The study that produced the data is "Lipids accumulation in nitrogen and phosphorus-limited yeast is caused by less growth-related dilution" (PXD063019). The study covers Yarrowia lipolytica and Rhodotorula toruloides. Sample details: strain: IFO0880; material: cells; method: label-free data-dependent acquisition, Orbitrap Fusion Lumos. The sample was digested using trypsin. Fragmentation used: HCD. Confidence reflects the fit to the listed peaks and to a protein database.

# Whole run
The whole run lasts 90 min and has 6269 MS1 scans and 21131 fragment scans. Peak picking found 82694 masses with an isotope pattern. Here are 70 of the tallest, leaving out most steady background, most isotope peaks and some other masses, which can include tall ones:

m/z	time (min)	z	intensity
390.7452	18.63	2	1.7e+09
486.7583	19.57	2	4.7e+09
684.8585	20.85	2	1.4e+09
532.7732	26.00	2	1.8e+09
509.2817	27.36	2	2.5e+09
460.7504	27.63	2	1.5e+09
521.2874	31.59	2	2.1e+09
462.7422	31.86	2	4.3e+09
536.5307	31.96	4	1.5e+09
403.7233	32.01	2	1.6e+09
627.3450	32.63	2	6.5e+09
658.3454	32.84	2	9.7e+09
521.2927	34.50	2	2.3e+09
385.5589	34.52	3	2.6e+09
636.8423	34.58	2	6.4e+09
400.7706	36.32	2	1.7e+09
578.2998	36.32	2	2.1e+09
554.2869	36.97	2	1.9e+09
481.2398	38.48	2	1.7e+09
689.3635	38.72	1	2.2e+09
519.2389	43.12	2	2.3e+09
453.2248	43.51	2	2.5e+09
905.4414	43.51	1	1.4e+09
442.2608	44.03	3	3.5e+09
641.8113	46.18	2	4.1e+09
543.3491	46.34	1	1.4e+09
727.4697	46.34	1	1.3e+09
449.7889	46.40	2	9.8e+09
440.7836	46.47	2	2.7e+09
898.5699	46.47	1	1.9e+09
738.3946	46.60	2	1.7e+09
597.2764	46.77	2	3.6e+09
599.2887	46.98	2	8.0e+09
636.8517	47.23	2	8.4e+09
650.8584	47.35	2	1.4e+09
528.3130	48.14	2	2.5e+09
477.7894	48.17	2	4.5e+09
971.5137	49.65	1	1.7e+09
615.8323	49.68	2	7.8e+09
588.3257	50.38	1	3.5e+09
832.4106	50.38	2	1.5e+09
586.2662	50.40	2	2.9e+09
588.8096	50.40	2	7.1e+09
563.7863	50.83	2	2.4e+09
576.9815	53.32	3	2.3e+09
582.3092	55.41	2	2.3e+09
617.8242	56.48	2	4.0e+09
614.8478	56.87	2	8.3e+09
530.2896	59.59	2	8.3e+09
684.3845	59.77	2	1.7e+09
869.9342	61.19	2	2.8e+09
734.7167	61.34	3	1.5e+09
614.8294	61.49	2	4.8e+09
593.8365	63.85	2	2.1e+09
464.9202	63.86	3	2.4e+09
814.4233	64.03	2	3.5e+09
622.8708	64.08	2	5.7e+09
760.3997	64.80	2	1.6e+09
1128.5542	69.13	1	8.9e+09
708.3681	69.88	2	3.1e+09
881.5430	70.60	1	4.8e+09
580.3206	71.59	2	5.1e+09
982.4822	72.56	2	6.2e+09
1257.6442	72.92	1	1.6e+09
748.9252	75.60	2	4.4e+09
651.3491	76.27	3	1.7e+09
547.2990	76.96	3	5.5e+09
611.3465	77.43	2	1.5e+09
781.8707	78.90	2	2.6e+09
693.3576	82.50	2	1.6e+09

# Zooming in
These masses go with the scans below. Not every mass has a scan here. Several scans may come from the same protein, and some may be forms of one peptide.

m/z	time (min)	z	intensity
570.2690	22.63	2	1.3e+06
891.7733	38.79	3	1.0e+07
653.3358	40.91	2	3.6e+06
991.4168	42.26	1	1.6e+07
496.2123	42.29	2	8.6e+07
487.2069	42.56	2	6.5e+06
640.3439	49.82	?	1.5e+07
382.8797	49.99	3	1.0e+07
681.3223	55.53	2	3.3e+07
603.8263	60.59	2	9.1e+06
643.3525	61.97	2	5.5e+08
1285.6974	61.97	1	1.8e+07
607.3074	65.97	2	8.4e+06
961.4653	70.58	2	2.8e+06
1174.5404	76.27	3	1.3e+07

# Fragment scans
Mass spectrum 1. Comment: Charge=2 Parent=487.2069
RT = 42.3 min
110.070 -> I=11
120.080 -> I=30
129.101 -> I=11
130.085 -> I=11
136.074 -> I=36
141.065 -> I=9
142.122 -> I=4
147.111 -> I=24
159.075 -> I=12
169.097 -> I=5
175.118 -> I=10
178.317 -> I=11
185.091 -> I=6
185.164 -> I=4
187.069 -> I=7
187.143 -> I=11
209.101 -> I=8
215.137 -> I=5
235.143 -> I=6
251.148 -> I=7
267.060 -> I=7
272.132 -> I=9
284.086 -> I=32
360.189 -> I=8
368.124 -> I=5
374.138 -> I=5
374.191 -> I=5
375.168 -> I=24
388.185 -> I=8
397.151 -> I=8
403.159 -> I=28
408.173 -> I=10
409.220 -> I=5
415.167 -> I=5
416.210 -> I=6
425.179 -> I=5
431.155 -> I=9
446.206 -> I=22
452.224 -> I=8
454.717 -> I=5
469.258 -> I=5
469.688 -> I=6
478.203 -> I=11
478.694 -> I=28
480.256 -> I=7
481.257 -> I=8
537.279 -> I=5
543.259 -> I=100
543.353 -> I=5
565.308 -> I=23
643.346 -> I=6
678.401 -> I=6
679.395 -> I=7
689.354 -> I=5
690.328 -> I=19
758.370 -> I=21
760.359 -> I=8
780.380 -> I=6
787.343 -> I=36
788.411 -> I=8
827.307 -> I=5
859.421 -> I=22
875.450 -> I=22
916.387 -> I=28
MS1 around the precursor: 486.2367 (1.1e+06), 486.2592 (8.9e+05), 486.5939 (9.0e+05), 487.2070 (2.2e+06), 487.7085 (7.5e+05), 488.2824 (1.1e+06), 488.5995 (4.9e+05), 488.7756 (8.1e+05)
Labelled peaks: [(147.111, "y(1) +K"), (375.168, "y(2) +C[Nethylmaleimide]"), (446.206, "y(3) +A"), (543.259, "y(4) +P"), (272.132, "y(4)++"), (690.328, "y(5) +F"), (787.343, "y(6) +D[Dehydrated]"), (916.387, "y(7) +E"), (187.069, "b(2) +GE"), (284.086, "b(3) +D[Dehydrated]"), (431.155, "b(4) +F"), (827.307, "b(7) +PAC[Nethylmaleimide]"), (129.101, "y(1)-H2O"), (130.085, "y(1)-NH3"), (159.075, "a(2)"), (403.159, "a(4)"), (478.203, "p-H2O++"), (478.694, "p-NH3++"), (169.097, "int. PA"), (397.151, "int. PAC[Nethylmaleimide]"), (120.080, "imm. F")]
Matches:
* GED[Dehydrated]FPAC[Nethylmaleimide]K | strong, 90%
From: Cytochrome c oxidase subunit (Rt10032_c14g5211, A0A511KNU2)

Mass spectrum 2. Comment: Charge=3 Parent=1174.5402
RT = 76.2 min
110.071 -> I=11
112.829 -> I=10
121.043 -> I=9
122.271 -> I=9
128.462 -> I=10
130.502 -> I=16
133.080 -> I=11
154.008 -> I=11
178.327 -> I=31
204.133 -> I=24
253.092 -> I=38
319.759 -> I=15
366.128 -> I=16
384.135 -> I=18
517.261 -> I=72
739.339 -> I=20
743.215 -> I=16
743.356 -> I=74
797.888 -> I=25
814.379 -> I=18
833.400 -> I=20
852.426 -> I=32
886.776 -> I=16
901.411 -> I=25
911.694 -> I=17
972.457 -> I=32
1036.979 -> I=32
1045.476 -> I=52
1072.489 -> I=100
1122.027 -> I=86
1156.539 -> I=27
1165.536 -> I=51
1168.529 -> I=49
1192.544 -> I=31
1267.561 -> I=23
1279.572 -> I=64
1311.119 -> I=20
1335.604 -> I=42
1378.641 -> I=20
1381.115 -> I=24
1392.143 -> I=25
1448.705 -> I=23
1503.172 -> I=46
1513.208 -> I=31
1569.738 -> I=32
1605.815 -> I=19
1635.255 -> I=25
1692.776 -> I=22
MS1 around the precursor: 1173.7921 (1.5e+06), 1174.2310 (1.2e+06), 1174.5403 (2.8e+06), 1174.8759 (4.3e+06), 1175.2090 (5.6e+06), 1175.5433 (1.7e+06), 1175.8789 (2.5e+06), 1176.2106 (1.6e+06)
Labelled peaks: [(204.133, "y(2) +GK"), (517.261, "y(5) +PTD"), (743.356, "y(7) +PE"), (814.379, "y(8) +A"), (901.411, "y(9) +S"), (1045.476, "y(11) +GS"), (1192.544, "y(12) +F"), (1279.572, "y(13) +S"), (1378.641, "y(14) +V"), (1335.604, "y(26)++"), (1392.143, "y(27)++ +L"), (1448.705, "y(28)++ +I"), (1513.208, "y(29)++ +E"), (1569.738, "y(30)++ +I"), (1635.255, "y(31)++ +M"), (1692.776, "y(32)++ +D"), (253.092, "b(2) +HD"), (384.135, "b(3) +M"), (739.339, "b(6) +IEI"), (852.426, "b(7) +L"), (797.888, "b(14)++"), (833.400, "b(15)++ +A"), (972.457, "b(17)++ +YD"), (1036.979, "b(18)++ +E"), (1072.489, "b(19)++ +A"), (1122.027, "b(20)++ +V"), (1165.536, "b(21)++ +S"), (1311.119, "b(24)++ +FGS"), (1503.172, "b(28)++"), (366.128, "b(3)-H2O"), (1156.539, "b(21)-H2O++"), (1381.115, "b(26)-H2O++"), (1168.529, "p-H2O+++"), (110.071, "imm. H")]
Matches:
* HDMIEILGPRPYGDAYDEAVSFGSSAPEPTDGK | very strong, 99%
From: Proteophosphoglycan ppg4 (FGENESH: predicted gene_2.624, A0A0K3C7B6)

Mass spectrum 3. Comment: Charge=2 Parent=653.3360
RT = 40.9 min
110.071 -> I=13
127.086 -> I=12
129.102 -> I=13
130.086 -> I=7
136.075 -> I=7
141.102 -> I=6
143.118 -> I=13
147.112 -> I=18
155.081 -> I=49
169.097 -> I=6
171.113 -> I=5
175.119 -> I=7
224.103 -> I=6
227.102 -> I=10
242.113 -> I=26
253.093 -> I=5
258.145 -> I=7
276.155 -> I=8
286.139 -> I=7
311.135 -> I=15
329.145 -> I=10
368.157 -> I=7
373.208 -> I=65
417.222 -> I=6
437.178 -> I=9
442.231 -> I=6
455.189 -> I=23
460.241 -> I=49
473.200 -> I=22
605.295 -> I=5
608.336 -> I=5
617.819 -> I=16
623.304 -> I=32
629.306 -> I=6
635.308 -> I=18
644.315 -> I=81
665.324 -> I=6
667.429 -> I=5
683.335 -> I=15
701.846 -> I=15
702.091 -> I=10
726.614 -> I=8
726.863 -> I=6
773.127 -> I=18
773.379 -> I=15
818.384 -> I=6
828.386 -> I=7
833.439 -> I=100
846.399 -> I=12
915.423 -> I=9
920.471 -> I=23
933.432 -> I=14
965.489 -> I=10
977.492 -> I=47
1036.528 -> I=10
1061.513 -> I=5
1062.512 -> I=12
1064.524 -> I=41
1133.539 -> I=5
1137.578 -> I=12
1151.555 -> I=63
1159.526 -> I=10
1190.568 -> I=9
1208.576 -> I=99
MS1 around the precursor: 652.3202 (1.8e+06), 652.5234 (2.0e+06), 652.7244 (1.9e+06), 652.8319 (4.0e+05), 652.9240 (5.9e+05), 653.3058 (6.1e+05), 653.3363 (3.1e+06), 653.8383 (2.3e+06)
Labelled peaks: [(147.112, "y(1) +K"), (608.336, "y(5)"), (965.489, "y(8) +DEI"), (1036.528, "y(9) +A"), (1137.578, "y(10) +T"), (617.819, "y(11)++ +P"), (169.097, "b(2) +AP"), (129.102, "y(1)-H2O"), (130.086, "y(1)-NH3"), (258.145, "y(2)-NH3"), (833.439, "y(7)-NH3"), (417.222, "y(7)-NH3++"), (141.102, "a(2)"), (136.075, "imm. Y")]
Matches:
* APTADEIAYVQK | very strong, 99%
From: Uncharacterized protein (FGENESH: predicted gene_11.171, A0A0K3CJH1)

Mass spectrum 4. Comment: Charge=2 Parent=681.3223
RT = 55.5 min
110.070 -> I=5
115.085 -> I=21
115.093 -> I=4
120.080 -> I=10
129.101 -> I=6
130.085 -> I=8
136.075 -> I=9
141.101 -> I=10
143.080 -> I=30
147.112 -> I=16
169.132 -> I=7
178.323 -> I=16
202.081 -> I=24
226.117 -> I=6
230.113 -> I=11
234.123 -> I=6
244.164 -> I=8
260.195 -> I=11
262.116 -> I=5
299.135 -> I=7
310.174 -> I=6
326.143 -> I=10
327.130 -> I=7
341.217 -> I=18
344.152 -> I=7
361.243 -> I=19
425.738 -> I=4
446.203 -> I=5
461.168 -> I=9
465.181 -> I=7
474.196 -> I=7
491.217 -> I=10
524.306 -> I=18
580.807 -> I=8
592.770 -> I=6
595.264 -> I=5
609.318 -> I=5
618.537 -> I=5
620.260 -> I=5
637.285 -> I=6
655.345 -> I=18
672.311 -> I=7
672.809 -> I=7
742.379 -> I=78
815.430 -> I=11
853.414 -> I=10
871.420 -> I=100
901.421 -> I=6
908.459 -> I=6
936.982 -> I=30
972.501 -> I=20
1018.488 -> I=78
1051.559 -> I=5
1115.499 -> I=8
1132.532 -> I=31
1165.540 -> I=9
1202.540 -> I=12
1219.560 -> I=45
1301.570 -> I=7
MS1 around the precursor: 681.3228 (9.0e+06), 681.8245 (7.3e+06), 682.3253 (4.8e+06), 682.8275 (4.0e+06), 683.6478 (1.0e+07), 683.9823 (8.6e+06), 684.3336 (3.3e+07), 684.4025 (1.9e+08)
Labelled peaks: [(147.112, "y(1) +K"), (260.195, "y(2) +L"), (361.243, "y(3) +T"), (524.306, "y(4) +Y"), (655.345, "y(5) +M"), (742.379, "y(6) +S"), (871.420, "y(7) +E"), (1018.488, "y(8) +F"), (1132.532, "y(9) +N"), (1219.560, "y(10) +S"), (143.080, "b(2) +AA"), (230.113, "b(3) +S"), (344.152, "b(4) +N"), (491.217, "b(5) +F"), (620.260, "b(6) +E"), (129.101, "y(1)-H2O"), (130.085, "y(1)-NH3"), (853.414, "y(7)-H2O"), (1115.499, "y(9)-NH3"), (1202.540, "y(10)-NH3"), (637.285, "y(11)-NH3++"), (326.143, "b(4)-H2O"), (327.130, "b(4)-NH3"), (474.196, "b(5)-NH3"), (115.085, "a(2)"), (672.311, "p-H2O++"), (672.809, "p-NH3++"), (202.081, "int. SN"), (234.123, "int. NF-CO"), (262.116, "int. NF"), (120.080, "imm. F"), (136.075, "imm. Y")]
Matches:
* AASNFESMYTLK | very strong, 99%
From: Proteophosphoglycan ppg4 (FGENESH: predicted gene_2.624, A0A0K3C7B6)

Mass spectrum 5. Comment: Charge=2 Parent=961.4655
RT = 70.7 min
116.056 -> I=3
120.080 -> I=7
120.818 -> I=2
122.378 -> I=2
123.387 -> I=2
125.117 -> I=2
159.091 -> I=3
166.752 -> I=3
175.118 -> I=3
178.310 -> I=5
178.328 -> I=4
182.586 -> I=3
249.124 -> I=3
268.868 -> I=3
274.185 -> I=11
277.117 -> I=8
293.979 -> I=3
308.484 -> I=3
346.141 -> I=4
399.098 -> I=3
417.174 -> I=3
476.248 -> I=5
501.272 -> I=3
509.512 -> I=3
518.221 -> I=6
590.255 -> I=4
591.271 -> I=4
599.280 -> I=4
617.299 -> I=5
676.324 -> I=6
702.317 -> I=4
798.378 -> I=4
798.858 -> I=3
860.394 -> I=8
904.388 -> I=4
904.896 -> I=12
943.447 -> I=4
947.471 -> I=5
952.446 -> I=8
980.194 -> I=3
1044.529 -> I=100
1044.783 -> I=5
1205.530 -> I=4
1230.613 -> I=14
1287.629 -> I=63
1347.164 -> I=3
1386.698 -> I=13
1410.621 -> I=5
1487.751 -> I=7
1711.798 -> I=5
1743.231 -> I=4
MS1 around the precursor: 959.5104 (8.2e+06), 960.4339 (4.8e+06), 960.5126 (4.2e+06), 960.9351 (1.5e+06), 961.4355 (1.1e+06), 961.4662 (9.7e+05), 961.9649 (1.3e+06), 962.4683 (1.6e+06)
Labelled peaks: [(175.118, "y(1) +R"), (274.185, "y(2) +V"), (476.248, "y(4) +SD"), (676.324, "y(6) +AE"), (947.471, "y(9) +SAI"), (1044.529, "y(10) +P"), (1230.613, "y(11) +W"), (1287.629, "y(12) +G"), (1386.698, "y(13) +V"), (1487.751, "y(14) +T"), (277.117, "b(2) +FE"), (346.141, "b(3)-H2O"), (417.174, "b(4)-H2O"), (518.221, "b(5)-H2O"), (617.299, "b(6)-H2O"), (860.394, "b(8)-H2O"), (249.124, "a(2)"), (952.446, "p-H2O++"), (120.080, "imm. F"), (159.091, "imm. W")]
Matches:
* FESATVGWPSAIAESDVR | very strong, 99%
From: RHTO0S27e00562g1_1 (RHTO0S_27e00562g, A0A061BNC0)

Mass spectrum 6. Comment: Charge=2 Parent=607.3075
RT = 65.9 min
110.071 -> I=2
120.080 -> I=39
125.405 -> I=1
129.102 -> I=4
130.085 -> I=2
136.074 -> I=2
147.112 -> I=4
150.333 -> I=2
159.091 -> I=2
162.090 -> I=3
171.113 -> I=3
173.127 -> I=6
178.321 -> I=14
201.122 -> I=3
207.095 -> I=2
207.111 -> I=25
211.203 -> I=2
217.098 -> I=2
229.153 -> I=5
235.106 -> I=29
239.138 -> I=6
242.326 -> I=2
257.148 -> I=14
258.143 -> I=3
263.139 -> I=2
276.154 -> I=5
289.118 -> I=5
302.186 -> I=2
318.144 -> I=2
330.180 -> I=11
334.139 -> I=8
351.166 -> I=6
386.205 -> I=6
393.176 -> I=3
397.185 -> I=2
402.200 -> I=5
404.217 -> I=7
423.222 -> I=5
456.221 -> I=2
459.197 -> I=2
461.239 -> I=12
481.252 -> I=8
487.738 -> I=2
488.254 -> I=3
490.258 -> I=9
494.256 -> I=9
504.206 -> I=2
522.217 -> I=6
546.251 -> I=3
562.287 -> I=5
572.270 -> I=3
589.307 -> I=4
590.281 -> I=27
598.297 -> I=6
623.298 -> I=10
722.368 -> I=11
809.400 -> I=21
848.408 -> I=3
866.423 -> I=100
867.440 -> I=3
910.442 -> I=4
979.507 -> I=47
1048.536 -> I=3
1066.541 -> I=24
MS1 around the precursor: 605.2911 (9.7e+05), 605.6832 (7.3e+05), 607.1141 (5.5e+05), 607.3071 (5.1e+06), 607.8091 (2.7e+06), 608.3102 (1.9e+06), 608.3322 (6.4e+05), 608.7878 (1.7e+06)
Labelled peaks: [(147.112, "y(1) +K"), (276.154, "y(2) +E"), (423.222, "y(3) +F"), (494.256, "y(4) +A"), (623.298, "y(5) +E"), (722.368, "y(6) +V"), (809.400, "y(7) +S"), (866.423, "y(8) +G"), (979.507, "y(9) +I"), (490.258, "y(9)++"), (1066.541, "y(10) +S"), (235.106, "b(2) +FS"), (129.102, "y(1)-H2O"), (130.085, "y(1)-NH3"), (258.143, "y(2)-H2O"), (848.408, "y(8)-H2O"), (481.252, "y(9)-H2O++"), (1048.536, "y(10)-H2O"), (217.098, "b(2)-H2O"), (330.180, "b(3)-H2O"), (207.111, "a(2)"), (598.297, "p-H2O++"), (171.113, "int. IG"), (173.127, "int. SI-CO"), (201.122, "int. SI"), (120.080, "imm. F")]
Matches:
* FSIGSVEAFEK | very strong, 99%
From: Proteophosphoglycan ppg4 (FGENESH: predicted gene_2.624, A0A0K3C7B6)

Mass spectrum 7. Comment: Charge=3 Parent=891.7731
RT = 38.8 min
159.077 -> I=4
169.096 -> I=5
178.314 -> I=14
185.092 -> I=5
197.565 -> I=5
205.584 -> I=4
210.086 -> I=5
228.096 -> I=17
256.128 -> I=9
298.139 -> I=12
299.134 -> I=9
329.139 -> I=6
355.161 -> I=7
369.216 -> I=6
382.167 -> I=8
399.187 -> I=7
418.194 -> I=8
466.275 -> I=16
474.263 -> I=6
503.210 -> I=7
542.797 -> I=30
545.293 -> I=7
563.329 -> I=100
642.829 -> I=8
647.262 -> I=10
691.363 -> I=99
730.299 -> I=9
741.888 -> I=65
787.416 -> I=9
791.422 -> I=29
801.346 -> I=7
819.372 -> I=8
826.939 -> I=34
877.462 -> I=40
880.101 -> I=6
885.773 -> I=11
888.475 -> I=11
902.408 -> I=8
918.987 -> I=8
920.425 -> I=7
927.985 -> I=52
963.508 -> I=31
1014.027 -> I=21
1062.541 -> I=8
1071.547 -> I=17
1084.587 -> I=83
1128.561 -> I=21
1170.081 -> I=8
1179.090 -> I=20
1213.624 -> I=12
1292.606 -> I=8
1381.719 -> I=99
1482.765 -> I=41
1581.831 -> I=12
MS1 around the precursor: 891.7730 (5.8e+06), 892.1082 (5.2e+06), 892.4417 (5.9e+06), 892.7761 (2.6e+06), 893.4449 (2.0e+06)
Labelled peaks: [(466.275, "y(4)"), (563.329, "y(5) +P"), (787.416, "y(7) +SH"), (888.475, "y(8) +T"), (1084.587, "y(10) +PV"), (542.797, "y(10)++"), (1213.624, "y(11) +E"), (642.829, "y(12)++ +A"), (1381.719, "y(13) +P"), (691.363, "y(13)++"), (1482.765, "y(14) +T"), (741.888, "y(14)++"), (1581.831, "y(15) +V"), (791.422, "y(15)++"), (826.939, "y(16)++ +A"), (877.462, "y(17)++ +T"), (927.985, "y(18)++ +T"), (963.508, "y(19)++ +A"), (1014.027, "y(20)++ +T"), (1071.547, "y(21)++ +D"), (1128.561, "y(22)++ +N"), (1179.090, "y(23)++ +T"), (159.077, "b(2) +AS"), (418.194, "b(5) +SAT"), (647.262, "b(7) +ND"), (1292.606, "b(14)"), (918.987, "y(18)-H2O++"), (1062.541, "y(21)-H2O++"), (1170.081, "y(23)-H2O++"), (228.096, "b(3)-H2O"), (299.134, "b(4)-H2O"), (730.299, "b(8)-H2O"), (801.346, "b(9)-H2O"), (885.773, "p-H2O+++"), (169.096, "int. PA"), (298.139, "int. PAE"), (399.187, "int. TPAE")]
Matches:
* ASSATNDTATTAVTPAEPVTSHPPPPR | very strong, 99%
From: Phosducin domain-containing protein (FGENESH: predicted gene_3.556, A0A0K3C942)

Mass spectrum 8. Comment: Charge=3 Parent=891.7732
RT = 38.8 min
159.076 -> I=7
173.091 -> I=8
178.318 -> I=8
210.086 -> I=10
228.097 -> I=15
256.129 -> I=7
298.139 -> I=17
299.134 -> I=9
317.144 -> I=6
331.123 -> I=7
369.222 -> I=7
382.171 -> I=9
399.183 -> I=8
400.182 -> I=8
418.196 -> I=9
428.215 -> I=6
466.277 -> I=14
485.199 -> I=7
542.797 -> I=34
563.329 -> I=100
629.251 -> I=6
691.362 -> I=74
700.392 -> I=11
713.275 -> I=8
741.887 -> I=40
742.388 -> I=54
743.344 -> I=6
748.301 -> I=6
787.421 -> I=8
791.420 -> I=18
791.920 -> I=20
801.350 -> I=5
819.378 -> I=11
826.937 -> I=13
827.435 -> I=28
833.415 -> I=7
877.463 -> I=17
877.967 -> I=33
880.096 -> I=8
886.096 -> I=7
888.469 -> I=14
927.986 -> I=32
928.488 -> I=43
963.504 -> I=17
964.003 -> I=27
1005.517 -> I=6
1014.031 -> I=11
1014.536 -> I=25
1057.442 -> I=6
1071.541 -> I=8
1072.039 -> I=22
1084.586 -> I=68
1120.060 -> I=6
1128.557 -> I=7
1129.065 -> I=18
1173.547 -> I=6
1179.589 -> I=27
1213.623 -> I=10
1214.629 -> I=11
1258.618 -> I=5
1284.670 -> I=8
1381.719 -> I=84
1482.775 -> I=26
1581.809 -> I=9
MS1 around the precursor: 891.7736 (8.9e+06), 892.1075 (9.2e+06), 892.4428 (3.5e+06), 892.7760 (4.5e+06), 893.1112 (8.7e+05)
The same precursor as scan 7 and at about the same time. The peaks in common include that scan's y(15)++, y(16)++, y(17)++, y(18)++, y(19)++, y(20)++, y(21)++ and y(22)++.
Labelled peaks: [(369.222, "y(3) +PPR"), (466.277, "y(4) +P"), (563.329, "y(5) +P"), (700.392, "y(6) +H"), (787.421, "y(7) +S"), (888.469, "y(8) +T"), (1084.586, "y(10) +PV"), (542.797, "y(10)++"), (1213.623, "y(11) +E"), (1284.670, "y(12) +A"), (1381.719, "y(13) +P"), (691.362, "y(13)++"), (1482.775, "y(14) +T"), (741.887, "y(14)++"), (1581.809, "y(15) +V"), (791.420, "y(15)++"), (826.937, "y(16)++ +A"), (877.463, "y(17)++ +T"), (927.986, "y(18)++ +T"), (963.504, "y(19)++ +A"), (1014.031, "y(20)++ +T"), (1071.541, "y(21)++ +D"), (1128.557, "y(22)++ +N"), (159.076, "b(2) +AS"), (317.144, "b(4) +SA"), (418.196, "b(5) +T"), (748.301, "b(8) +NDT"), (1005.517, "y(20)-NH3++"), (1120.060, "y(22)-NH3++"), (228.097, "b(3)-H2O"), (299.134, "b(4)-H2O"), (400.182, "b(5)-H2O"), (629.251, "b(7)-H2O"), (1173.547, "b(13)-H2O"), (886.096, "p-NH3+++"), (173.091, "int. AT"), (298.139, "int. PAE"), (331.123, "int. TND"), (399.183, "int. TPAE"), (742.388, "y(14)++ M+1"), (791.920, "y(15)++ M+1"), (877.967, "y(17)++ M+1"), (928.488, "y(18)++ M+1"), (964.003, "y(19)++ M+1"), (1014.536, "y(20)++ M+1"), (1129.065, "y(22)++ M+1"), (1214.629, "y(11) M+1")]
Matches:
* ASSATNDTATTAVTPAEPVTSHPPPPR | very strong, 99%
From: Phosducin domain-containing protein (FGENESH: predicted gene_3.556, A0A0K3C942)

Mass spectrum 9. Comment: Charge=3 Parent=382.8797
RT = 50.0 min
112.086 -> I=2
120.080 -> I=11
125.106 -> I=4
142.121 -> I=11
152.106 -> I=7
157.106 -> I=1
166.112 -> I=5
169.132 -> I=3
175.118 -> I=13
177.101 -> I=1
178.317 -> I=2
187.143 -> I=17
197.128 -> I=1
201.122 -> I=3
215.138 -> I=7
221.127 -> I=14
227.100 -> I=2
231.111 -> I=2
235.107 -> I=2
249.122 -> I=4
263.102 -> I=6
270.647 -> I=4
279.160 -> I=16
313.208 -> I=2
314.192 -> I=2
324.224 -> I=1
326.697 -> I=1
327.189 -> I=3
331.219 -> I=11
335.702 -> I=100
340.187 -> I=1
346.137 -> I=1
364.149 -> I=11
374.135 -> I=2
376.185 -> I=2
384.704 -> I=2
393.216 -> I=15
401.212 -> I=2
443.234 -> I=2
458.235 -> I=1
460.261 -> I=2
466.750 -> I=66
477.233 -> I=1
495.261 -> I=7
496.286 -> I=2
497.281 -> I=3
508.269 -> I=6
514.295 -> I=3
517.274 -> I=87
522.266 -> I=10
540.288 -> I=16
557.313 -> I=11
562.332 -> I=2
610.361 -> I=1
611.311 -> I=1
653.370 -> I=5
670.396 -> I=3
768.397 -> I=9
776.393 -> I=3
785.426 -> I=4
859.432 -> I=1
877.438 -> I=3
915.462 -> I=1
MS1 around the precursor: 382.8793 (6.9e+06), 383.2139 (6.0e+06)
Labelled peaks: [(175.118, "y(1) +R"), (331.219, "y(2) +R"), (166.112, "y(2)++"), (460.261, "y(3) +E"), (557.313, "y(4) +P"), (279.160, "y(4)++"), (670.396, "y(5) +L"), (335.702, "y(5)++"), (785.426, "y(6) +D"), (393.216, "y(6)++"), (466.750, "y(7)++ +F"), (517.274, "y(8)++ +T"), (215.138, "b(2) +LT"), (477.233, "b(4) +FD"), (157.106, "y(1)-H2O"), (313.208, "y(2)-H2O"), (314.192, "y(2)-NH3"), (443.234, "y(3)-NH3"), (540.288, "y(4)-NH3"), (270.647, "y(4)-NH3++"), (653.370, "y(5)-NH3"), (326.697, "y(5)-H2O++"), (327.189, "y(5)-NH3++"), (768.397, "y(6)-NH3"), (384.704, "y(6)-NH3++"), (915.462, "y(7)-NH3"), (458.235, "y(7)-NH3++"), (508.269, "y(8)-H2O++"), (197.128, "b(2)-H2O"), (187.143, "a(2)"), (221.127, "int. TF-CO"), (227.100, "int. PE"), (231.111, "int. TF-H2O"), (235.107, "int. FD-CO"), (249.122, "int. TF"), (263.102, "int. FD"), (340.187, "int. LPE"), (346.137, "int. TFD-H2O"), (364.149, "int. TFD"), (376.185, "int. FDL"), (496.286, "int. LPER"), (112.086, "imm. R-NH3"), (120.080, "imm. F")]
Matches:
* LTFDLPERR | very strong, 99%
From: Uncharacterized protein (FGENESH: predicted gene_11.171, A0A0K3CJH1)

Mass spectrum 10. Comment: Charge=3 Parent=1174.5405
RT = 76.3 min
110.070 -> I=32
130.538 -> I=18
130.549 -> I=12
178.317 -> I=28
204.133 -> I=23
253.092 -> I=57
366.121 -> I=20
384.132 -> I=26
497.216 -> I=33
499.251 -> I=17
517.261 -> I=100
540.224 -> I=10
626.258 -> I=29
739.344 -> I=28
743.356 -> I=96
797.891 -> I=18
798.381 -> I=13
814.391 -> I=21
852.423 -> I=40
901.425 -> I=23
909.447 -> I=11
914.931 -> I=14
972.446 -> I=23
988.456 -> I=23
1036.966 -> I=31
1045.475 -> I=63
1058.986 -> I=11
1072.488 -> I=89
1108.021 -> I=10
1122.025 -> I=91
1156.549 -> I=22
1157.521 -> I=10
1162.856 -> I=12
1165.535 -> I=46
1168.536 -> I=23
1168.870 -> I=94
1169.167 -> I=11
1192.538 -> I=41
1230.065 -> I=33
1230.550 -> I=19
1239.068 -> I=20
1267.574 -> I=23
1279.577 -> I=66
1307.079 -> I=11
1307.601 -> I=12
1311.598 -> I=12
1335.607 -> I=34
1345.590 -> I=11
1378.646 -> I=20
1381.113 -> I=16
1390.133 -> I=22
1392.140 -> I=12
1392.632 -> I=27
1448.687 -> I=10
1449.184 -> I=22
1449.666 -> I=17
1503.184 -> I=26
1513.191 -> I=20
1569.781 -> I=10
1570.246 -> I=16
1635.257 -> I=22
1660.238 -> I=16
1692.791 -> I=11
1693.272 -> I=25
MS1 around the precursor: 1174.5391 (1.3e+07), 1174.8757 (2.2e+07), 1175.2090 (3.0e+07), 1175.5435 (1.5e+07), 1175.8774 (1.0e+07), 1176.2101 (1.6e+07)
Same precursor as scan 2 and at about the same time. Shared peaks include that scan's y(13), y(14), y(26)++, y(27)++, y(28)++, y(29)++, y(31)++ and y(32)++.
Labelled peaks: [(204.133, "y(2) +GK"), (517.261, "y(5) +PTD"), (743.356, "y(7) +PE"), (814.391, "y(8) +A"), (901.425, "y(9) +S"), (988.456, "y(10) +S"), (1045.475, "y(11) +G"), (1192.538, "y(12) +F"), (1279.577, "y(13) +S"), (1378.646, "y(14) +V"), (1449.666, "y(15) +A"), (1307.079, "y(25)++"), (1335.607, "y(26)++ +G"), (1392.140, "y(27)++ +L"), (1448.687, "y(28)++ +I"), (1513.191, "y(29)++ +E"), (1635.257, "y(31)++ +MI"), (1692.791, "y(32)++ +D"), (253.092, "b(2) +HD"), (384.132, "b(3) +M"), (497.216, "b(4) +I"), (626.258, "b(5) +E"), (739.344, "b(6) +I"), (852.423, "b(7) +L"), (909.447, "b(8) +G"), (797.891, "b(14)++"), (914.931, "b(16)++ +AY"), (972.446, "b(17)++ +D"), (1036.966, "b(18)++ +E"), (1072.488, "b(19)++ +A"), (1122.025, "b(20)++ +V"), (1165.535, "b(21)++ +S"), (1239.068, "b(22)++ +F"), (1267.574, "b(23)++ +G"), (1390.133, "b(26)++ +SSA"), (1503.184, "b(28)++ +PE"), (499.251, "y(5)-H2O"), (366.121, "b(3)-H2O"), (1156.549, "b(21)-H2O++"), (1230.065, "b(22)-H2O++"), (1230.550, "b(22)-NH3++"), (1345.590, "b(25)-H2O++"), (1381.113, "b(26)-H2O++"), (1168.536, "p-H2O+++"), (1168.870, "p-NH3+++"), (540.224, "int. PEPTD"), (110.070, "imm. H"), (1392.632, "y(27)++ M+1"), (1449.184, "y(28)++ M+1")]
Matches:
* HDMIEILGPRPYGDAYDEAVSFGSSAPEPTDGK | very strong, 99%
From: Proteophosphoglycan ppg4 (FGENESH: predicted gene_2.624, A0A0K3C7B6)

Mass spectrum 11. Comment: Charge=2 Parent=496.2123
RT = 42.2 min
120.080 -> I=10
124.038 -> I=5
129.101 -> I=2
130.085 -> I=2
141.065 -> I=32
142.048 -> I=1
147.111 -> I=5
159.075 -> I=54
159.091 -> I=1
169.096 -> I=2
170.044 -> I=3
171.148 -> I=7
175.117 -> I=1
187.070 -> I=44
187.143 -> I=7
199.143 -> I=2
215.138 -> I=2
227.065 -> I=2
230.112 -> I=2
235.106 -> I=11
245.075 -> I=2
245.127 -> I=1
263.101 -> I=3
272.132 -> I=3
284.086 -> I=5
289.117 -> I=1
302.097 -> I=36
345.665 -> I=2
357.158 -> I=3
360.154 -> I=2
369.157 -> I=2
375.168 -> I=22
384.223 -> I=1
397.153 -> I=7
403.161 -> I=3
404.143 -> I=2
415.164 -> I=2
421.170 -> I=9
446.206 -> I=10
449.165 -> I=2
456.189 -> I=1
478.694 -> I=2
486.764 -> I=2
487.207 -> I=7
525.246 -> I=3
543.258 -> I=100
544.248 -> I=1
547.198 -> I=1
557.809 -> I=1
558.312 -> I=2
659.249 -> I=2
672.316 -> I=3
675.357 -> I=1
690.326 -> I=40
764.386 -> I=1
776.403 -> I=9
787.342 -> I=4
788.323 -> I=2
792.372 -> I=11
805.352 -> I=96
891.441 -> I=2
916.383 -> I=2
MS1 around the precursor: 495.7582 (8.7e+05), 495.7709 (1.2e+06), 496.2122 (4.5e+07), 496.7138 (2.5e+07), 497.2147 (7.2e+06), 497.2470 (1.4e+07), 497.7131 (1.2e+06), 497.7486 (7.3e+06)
Against scan 1, the neutral mass is about 18.01 Da heavier. Shared peaks include scan 1's b(2), y(1), y(2), y(3), y(4), y(4)++ and y(5). Shifted by that mass: that scan's b(3) to 302.097, b(4) to 449.165, y(6) to 805.352.
Labelled peaks: [(147.111, "y(1) +K"), (375.168, "y(2) +C[Nethylmaleimide]"), (446.206, "y(3) +A"), (543.258, "y(4) +P"), (272.132, "y(4)++"), (690.326, "y(5) +F"), (345.665, "y(5)++"), (805.352, "y(6) +D"), (187.070, "b(2) +GE"), (302.097, "b(3) +D"), (449.165, "b(4) +F"), (129.101, "y(1)-H2O"), (130.085, "y(1)-NH3"), (357.158, "y(2)-H2O"), (525.246, "y(4)-H2O"), (787.342, "y(6)-H2O"), (788.323, "y(6)-NH3"), (916.383, "y(7)-H2O"), (284.086, "b(3)-H2O"), (159.075, "a(2)"), (421.170, "a(4)"), (487.207, "p-H2O++"), (169.096, "int. PA"), (227.065, "int. ED-H2O"), (235.106, "int. DF-CO"), (245.075, "int. ED"), (245.127, "int. FP"), (263.101, "int. DF"), (360.154, "int. DFP"), (397.153, "int. PAC[Nethylmaleimide]"), (120.080, "imm. F")]
Matches:
* GEDFPAC[Nethylmaleimide]K | very strong, 99%
From: Cytochrome c oxidase subunit (Rt10032_c14g5211, A0A511KNU2)

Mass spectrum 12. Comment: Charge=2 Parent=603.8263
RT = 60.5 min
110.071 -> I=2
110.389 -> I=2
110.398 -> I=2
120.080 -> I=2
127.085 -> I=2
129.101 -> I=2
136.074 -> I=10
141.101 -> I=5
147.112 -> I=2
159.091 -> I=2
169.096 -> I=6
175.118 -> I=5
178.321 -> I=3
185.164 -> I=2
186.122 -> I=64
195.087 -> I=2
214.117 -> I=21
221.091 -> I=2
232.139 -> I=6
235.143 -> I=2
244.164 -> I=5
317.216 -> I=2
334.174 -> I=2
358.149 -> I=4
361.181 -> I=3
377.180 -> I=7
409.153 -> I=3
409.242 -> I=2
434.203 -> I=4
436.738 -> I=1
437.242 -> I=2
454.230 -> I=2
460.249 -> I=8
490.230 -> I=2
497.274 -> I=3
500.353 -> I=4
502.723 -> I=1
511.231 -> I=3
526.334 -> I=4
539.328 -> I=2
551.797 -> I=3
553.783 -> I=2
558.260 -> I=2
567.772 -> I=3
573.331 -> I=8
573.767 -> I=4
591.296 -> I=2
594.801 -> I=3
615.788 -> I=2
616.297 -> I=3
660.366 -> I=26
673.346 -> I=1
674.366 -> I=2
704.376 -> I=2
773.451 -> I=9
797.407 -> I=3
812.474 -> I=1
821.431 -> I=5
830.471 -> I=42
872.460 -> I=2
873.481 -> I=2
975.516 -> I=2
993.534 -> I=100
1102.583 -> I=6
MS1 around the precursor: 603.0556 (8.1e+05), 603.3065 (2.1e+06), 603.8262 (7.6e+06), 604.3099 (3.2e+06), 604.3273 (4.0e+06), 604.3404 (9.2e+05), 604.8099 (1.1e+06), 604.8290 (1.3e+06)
Labelled peaks: [(175.118, "y(1) +R"), (232.139, "y(2) +G"), (361.181, "y(3) +E"), (460.249, "y(4) +V"), (573.331, "y(5) +I"), (660.366, "y(6) +S"), (773.451, "y(7) +L"), (830.471, "y(8) +G"), (993.534, "y(9) +Y"), (497.274, "y(9)++"), (214.117, "b(2) +NV"), (377.180, "b(3) +Y"), (434.203, "b(4) +G"), (975.516, "b(9)"), (616.297, "b(6)-H2O"), (186.122, "a(2)"), (221.091, "int. YG"), (334.174, "int. YGL"), (136.074, "imm. Y")]
Matches:
* NVYGLSIVEGR | very strong, 99%
From: RHTO0S11e04500g1_1 (RHTO0S_11e04500g, A0A061BFL2)

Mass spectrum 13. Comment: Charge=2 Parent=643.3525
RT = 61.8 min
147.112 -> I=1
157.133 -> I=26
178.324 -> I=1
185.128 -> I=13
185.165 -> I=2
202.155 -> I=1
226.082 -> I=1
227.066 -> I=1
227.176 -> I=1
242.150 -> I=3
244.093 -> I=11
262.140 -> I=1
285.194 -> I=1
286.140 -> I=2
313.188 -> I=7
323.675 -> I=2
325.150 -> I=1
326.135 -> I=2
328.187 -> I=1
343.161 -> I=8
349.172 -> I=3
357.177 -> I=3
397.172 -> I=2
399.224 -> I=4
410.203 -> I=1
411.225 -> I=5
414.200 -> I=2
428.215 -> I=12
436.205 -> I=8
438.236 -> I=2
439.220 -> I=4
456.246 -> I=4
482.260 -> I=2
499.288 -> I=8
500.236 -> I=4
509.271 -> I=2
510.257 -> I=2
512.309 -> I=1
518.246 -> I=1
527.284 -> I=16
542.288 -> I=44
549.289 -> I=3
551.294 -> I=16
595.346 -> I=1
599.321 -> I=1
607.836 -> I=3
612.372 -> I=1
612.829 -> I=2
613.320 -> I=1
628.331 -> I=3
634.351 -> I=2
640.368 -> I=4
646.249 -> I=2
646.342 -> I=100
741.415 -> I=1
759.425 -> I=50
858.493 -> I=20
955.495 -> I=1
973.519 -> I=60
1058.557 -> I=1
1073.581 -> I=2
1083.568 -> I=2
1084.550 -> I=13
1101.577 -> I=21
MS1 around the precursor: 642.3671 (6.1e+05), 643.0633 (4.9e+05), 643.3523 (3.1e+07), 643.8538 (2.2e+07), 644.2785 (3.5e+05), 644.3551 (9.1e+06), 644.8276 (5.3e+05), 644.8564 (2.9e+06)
Labelled peaks: [(147.112, "y(1) +K"), (262.140, "y(2) +D"), (349.172, "y(3) +S"), (436.205, "y(4) +S"), (549.289, "y(5) +L"), (646.342, "y(6) +P"), (323.675, "y(6)++"), (759.425, "y(7) +I"), (858.493, "y(8) +V"), (973.519, "y(9) +D"), (1101.577, "y(10) +Q"), (551.294, "y(10)++"), (607.836, "y(11)++ +L"), (185.128, "b(2) +AL"), (313.188, "b(3) +Q"), (428.215, "b(4) +D"), (527.284, "b(5) +V"), (640.368, "b(6) +I"), (628.331, "y(6)-H2O"), (741.415, "y(7)-H2O"), (1083.568, "y(10)-H2O"), (1084.550, "y(10)-NH3"), (542.288, "y(10)-H2O++"), (599.321, "y(11)-NH3++"), (410.203, "b(4)-H2O"), (509.271, "b(5)-H2O"), (510.257, "b(5)-NH3"), (157.133, "a(2)"), (285.194, "a(3)"), (499.288, "a(5)"), (612.372, "a(6)"), (634.351, "p-H2O++"), (242.150, "int. LQ"), (244.093, "int. QD"), (328.187, "int. DVI"), (343.161, "int. QDV"), (357.177, "int. LQD"), (456.246, "int. LQDV"), (500.236, "int. PLSSD")]
Matches:
* ALQDVIPLSSDK | very strong, 99%
From: Large ribosomal subunit protein mL44 (FGENESH: predicted gene_4.149, A0A0K3CD55)

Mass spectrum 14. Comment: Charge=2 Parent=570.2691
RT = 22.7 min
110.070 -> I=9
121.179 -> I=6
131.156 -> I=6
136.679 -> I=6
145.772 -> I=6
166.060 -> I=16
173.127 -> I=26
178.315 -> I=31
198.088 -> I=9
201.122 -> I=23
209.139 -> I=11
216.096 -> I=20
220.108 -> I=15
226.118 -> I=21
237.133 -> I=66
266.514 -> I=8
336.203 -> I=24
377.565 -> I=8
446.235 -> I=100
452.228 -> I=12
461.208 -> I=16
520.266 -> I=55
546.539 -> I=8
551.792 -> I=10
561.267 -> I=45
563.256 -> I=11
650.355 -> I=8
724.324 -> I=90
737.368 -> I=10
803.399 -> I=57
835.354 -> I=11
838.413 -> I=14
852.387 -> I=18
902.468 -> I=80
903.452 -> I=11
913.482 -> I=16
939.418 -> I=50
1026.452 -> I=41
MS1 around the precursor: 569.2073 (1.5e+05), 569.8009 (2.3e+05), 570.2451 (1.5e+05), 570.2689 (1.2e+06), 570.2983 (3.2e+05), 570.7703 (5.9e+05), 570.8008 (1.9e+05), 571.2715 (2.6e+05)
Labelled peaks: [(446.235, "y(4)"), (561.267, "y(5) +D"), (724.324, "y(6) +Y"), (852.387, "y(7) +Q"), (939.418, "y(8) +S"), (1026.452, "y(9) +S"), (201.122, "b(2) +LS"), (835.354, "y(7)-NH3"), (461.208, "y(8)-H2O++"), (173.127, "a(2)")]
Matches:
* LSSQYDPSSR | very strong, 99%
From: Proteophosphoglycan ppg4 (FGENESH: predicted gene_2.624, A0A0K3C7B6)

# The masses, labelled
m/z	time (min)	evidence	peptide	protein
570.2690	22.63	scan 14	LSSQYDPSSR	Proteophosphoglycan ppg4 (A0A0K3C7B6)
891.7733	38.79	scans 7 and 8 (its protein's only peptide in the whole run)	ASSATNDTATTAVTPAEPVTSHPPPPR	Phosducin domain-containing protein (A0A0K3C942) (rests on one peptide)
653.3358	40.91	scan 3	APTADEIAYVQK	Uncharacterized protein (A0A0K3CJH1)
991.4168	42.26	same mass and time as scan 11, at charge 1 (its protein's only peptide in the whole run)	GEDFPAC[Nethylmaleimide]K	Cytochrome c oxidase subunit (A0A511KNU2) (rests on one peptide)
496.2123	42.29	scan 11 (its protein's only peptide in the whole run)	GEDFPAC[Nethylmaleimide]K	Cytochrome c oxidase subunit (A0A511KNU2) (rests on one peptide)
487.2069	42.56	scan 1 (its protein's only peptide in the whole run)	GED[Dehydrated]FPAC[Nethylmaleimide]K	Cytochrome c oxidase subunit (A0A511KNU2) (rests on one peptide)
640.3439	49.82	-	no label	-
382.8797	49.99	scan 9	LTFDLPERR	Uncharacterized protein (A0A0K3CJH1)
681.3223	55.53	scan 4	AASNFESMYTLK	Proteophosphoglycan ppg4 (A0A0K3C7B6)
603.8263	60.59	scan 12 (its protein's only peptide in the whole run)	NVYGLSIVEGR	RHTO0S11e04500g1_1 (A0A061BFL2) (rests on one peptide)
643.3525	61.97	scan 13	ALQDVIPLSSDK	Large ribosomal subunit protein mL44 (A0A0K3CD55)
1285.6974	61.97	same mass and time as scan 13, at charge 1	ALQDVIPLSSDK	Large ribosomal subunit protein mL44 (A0A0K3CD55)
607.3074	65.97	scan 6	FSIGSVEAFEK	Proteophosphoglycan ppg4 (A0A0K3C7B6)
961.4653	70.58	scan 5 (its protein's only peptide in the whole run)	FESATVGWPSAIAESDVR	RHTO0S27e00562g1_1 (A0A061BNC0) (rests on one peptide)
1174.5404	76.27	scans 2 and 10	HDMIEILGPRPYGDAYDEAVSFGSSAPEPTDGK	Proteophosphoglycan ppg4 (A0A0K3C7B6)

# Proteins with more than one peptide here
- Scans 2, 4, 6, 10 and 14: 4 peptides of Proteophosphoglycan ppg4 (FGENESH: predicted gene_2.624, A0A0K3C7B6). These scans cover residues 166-175, 230-240, 631-642 and 888-920 of its 955 residues.
- Scans 3 and 9: 2 peptides of Uncharacterized protein (FGENESH: predicted gene_11.171, A0A0K3CJH1). These scans cover residues 35-43 and 214-225 of its 515 residues.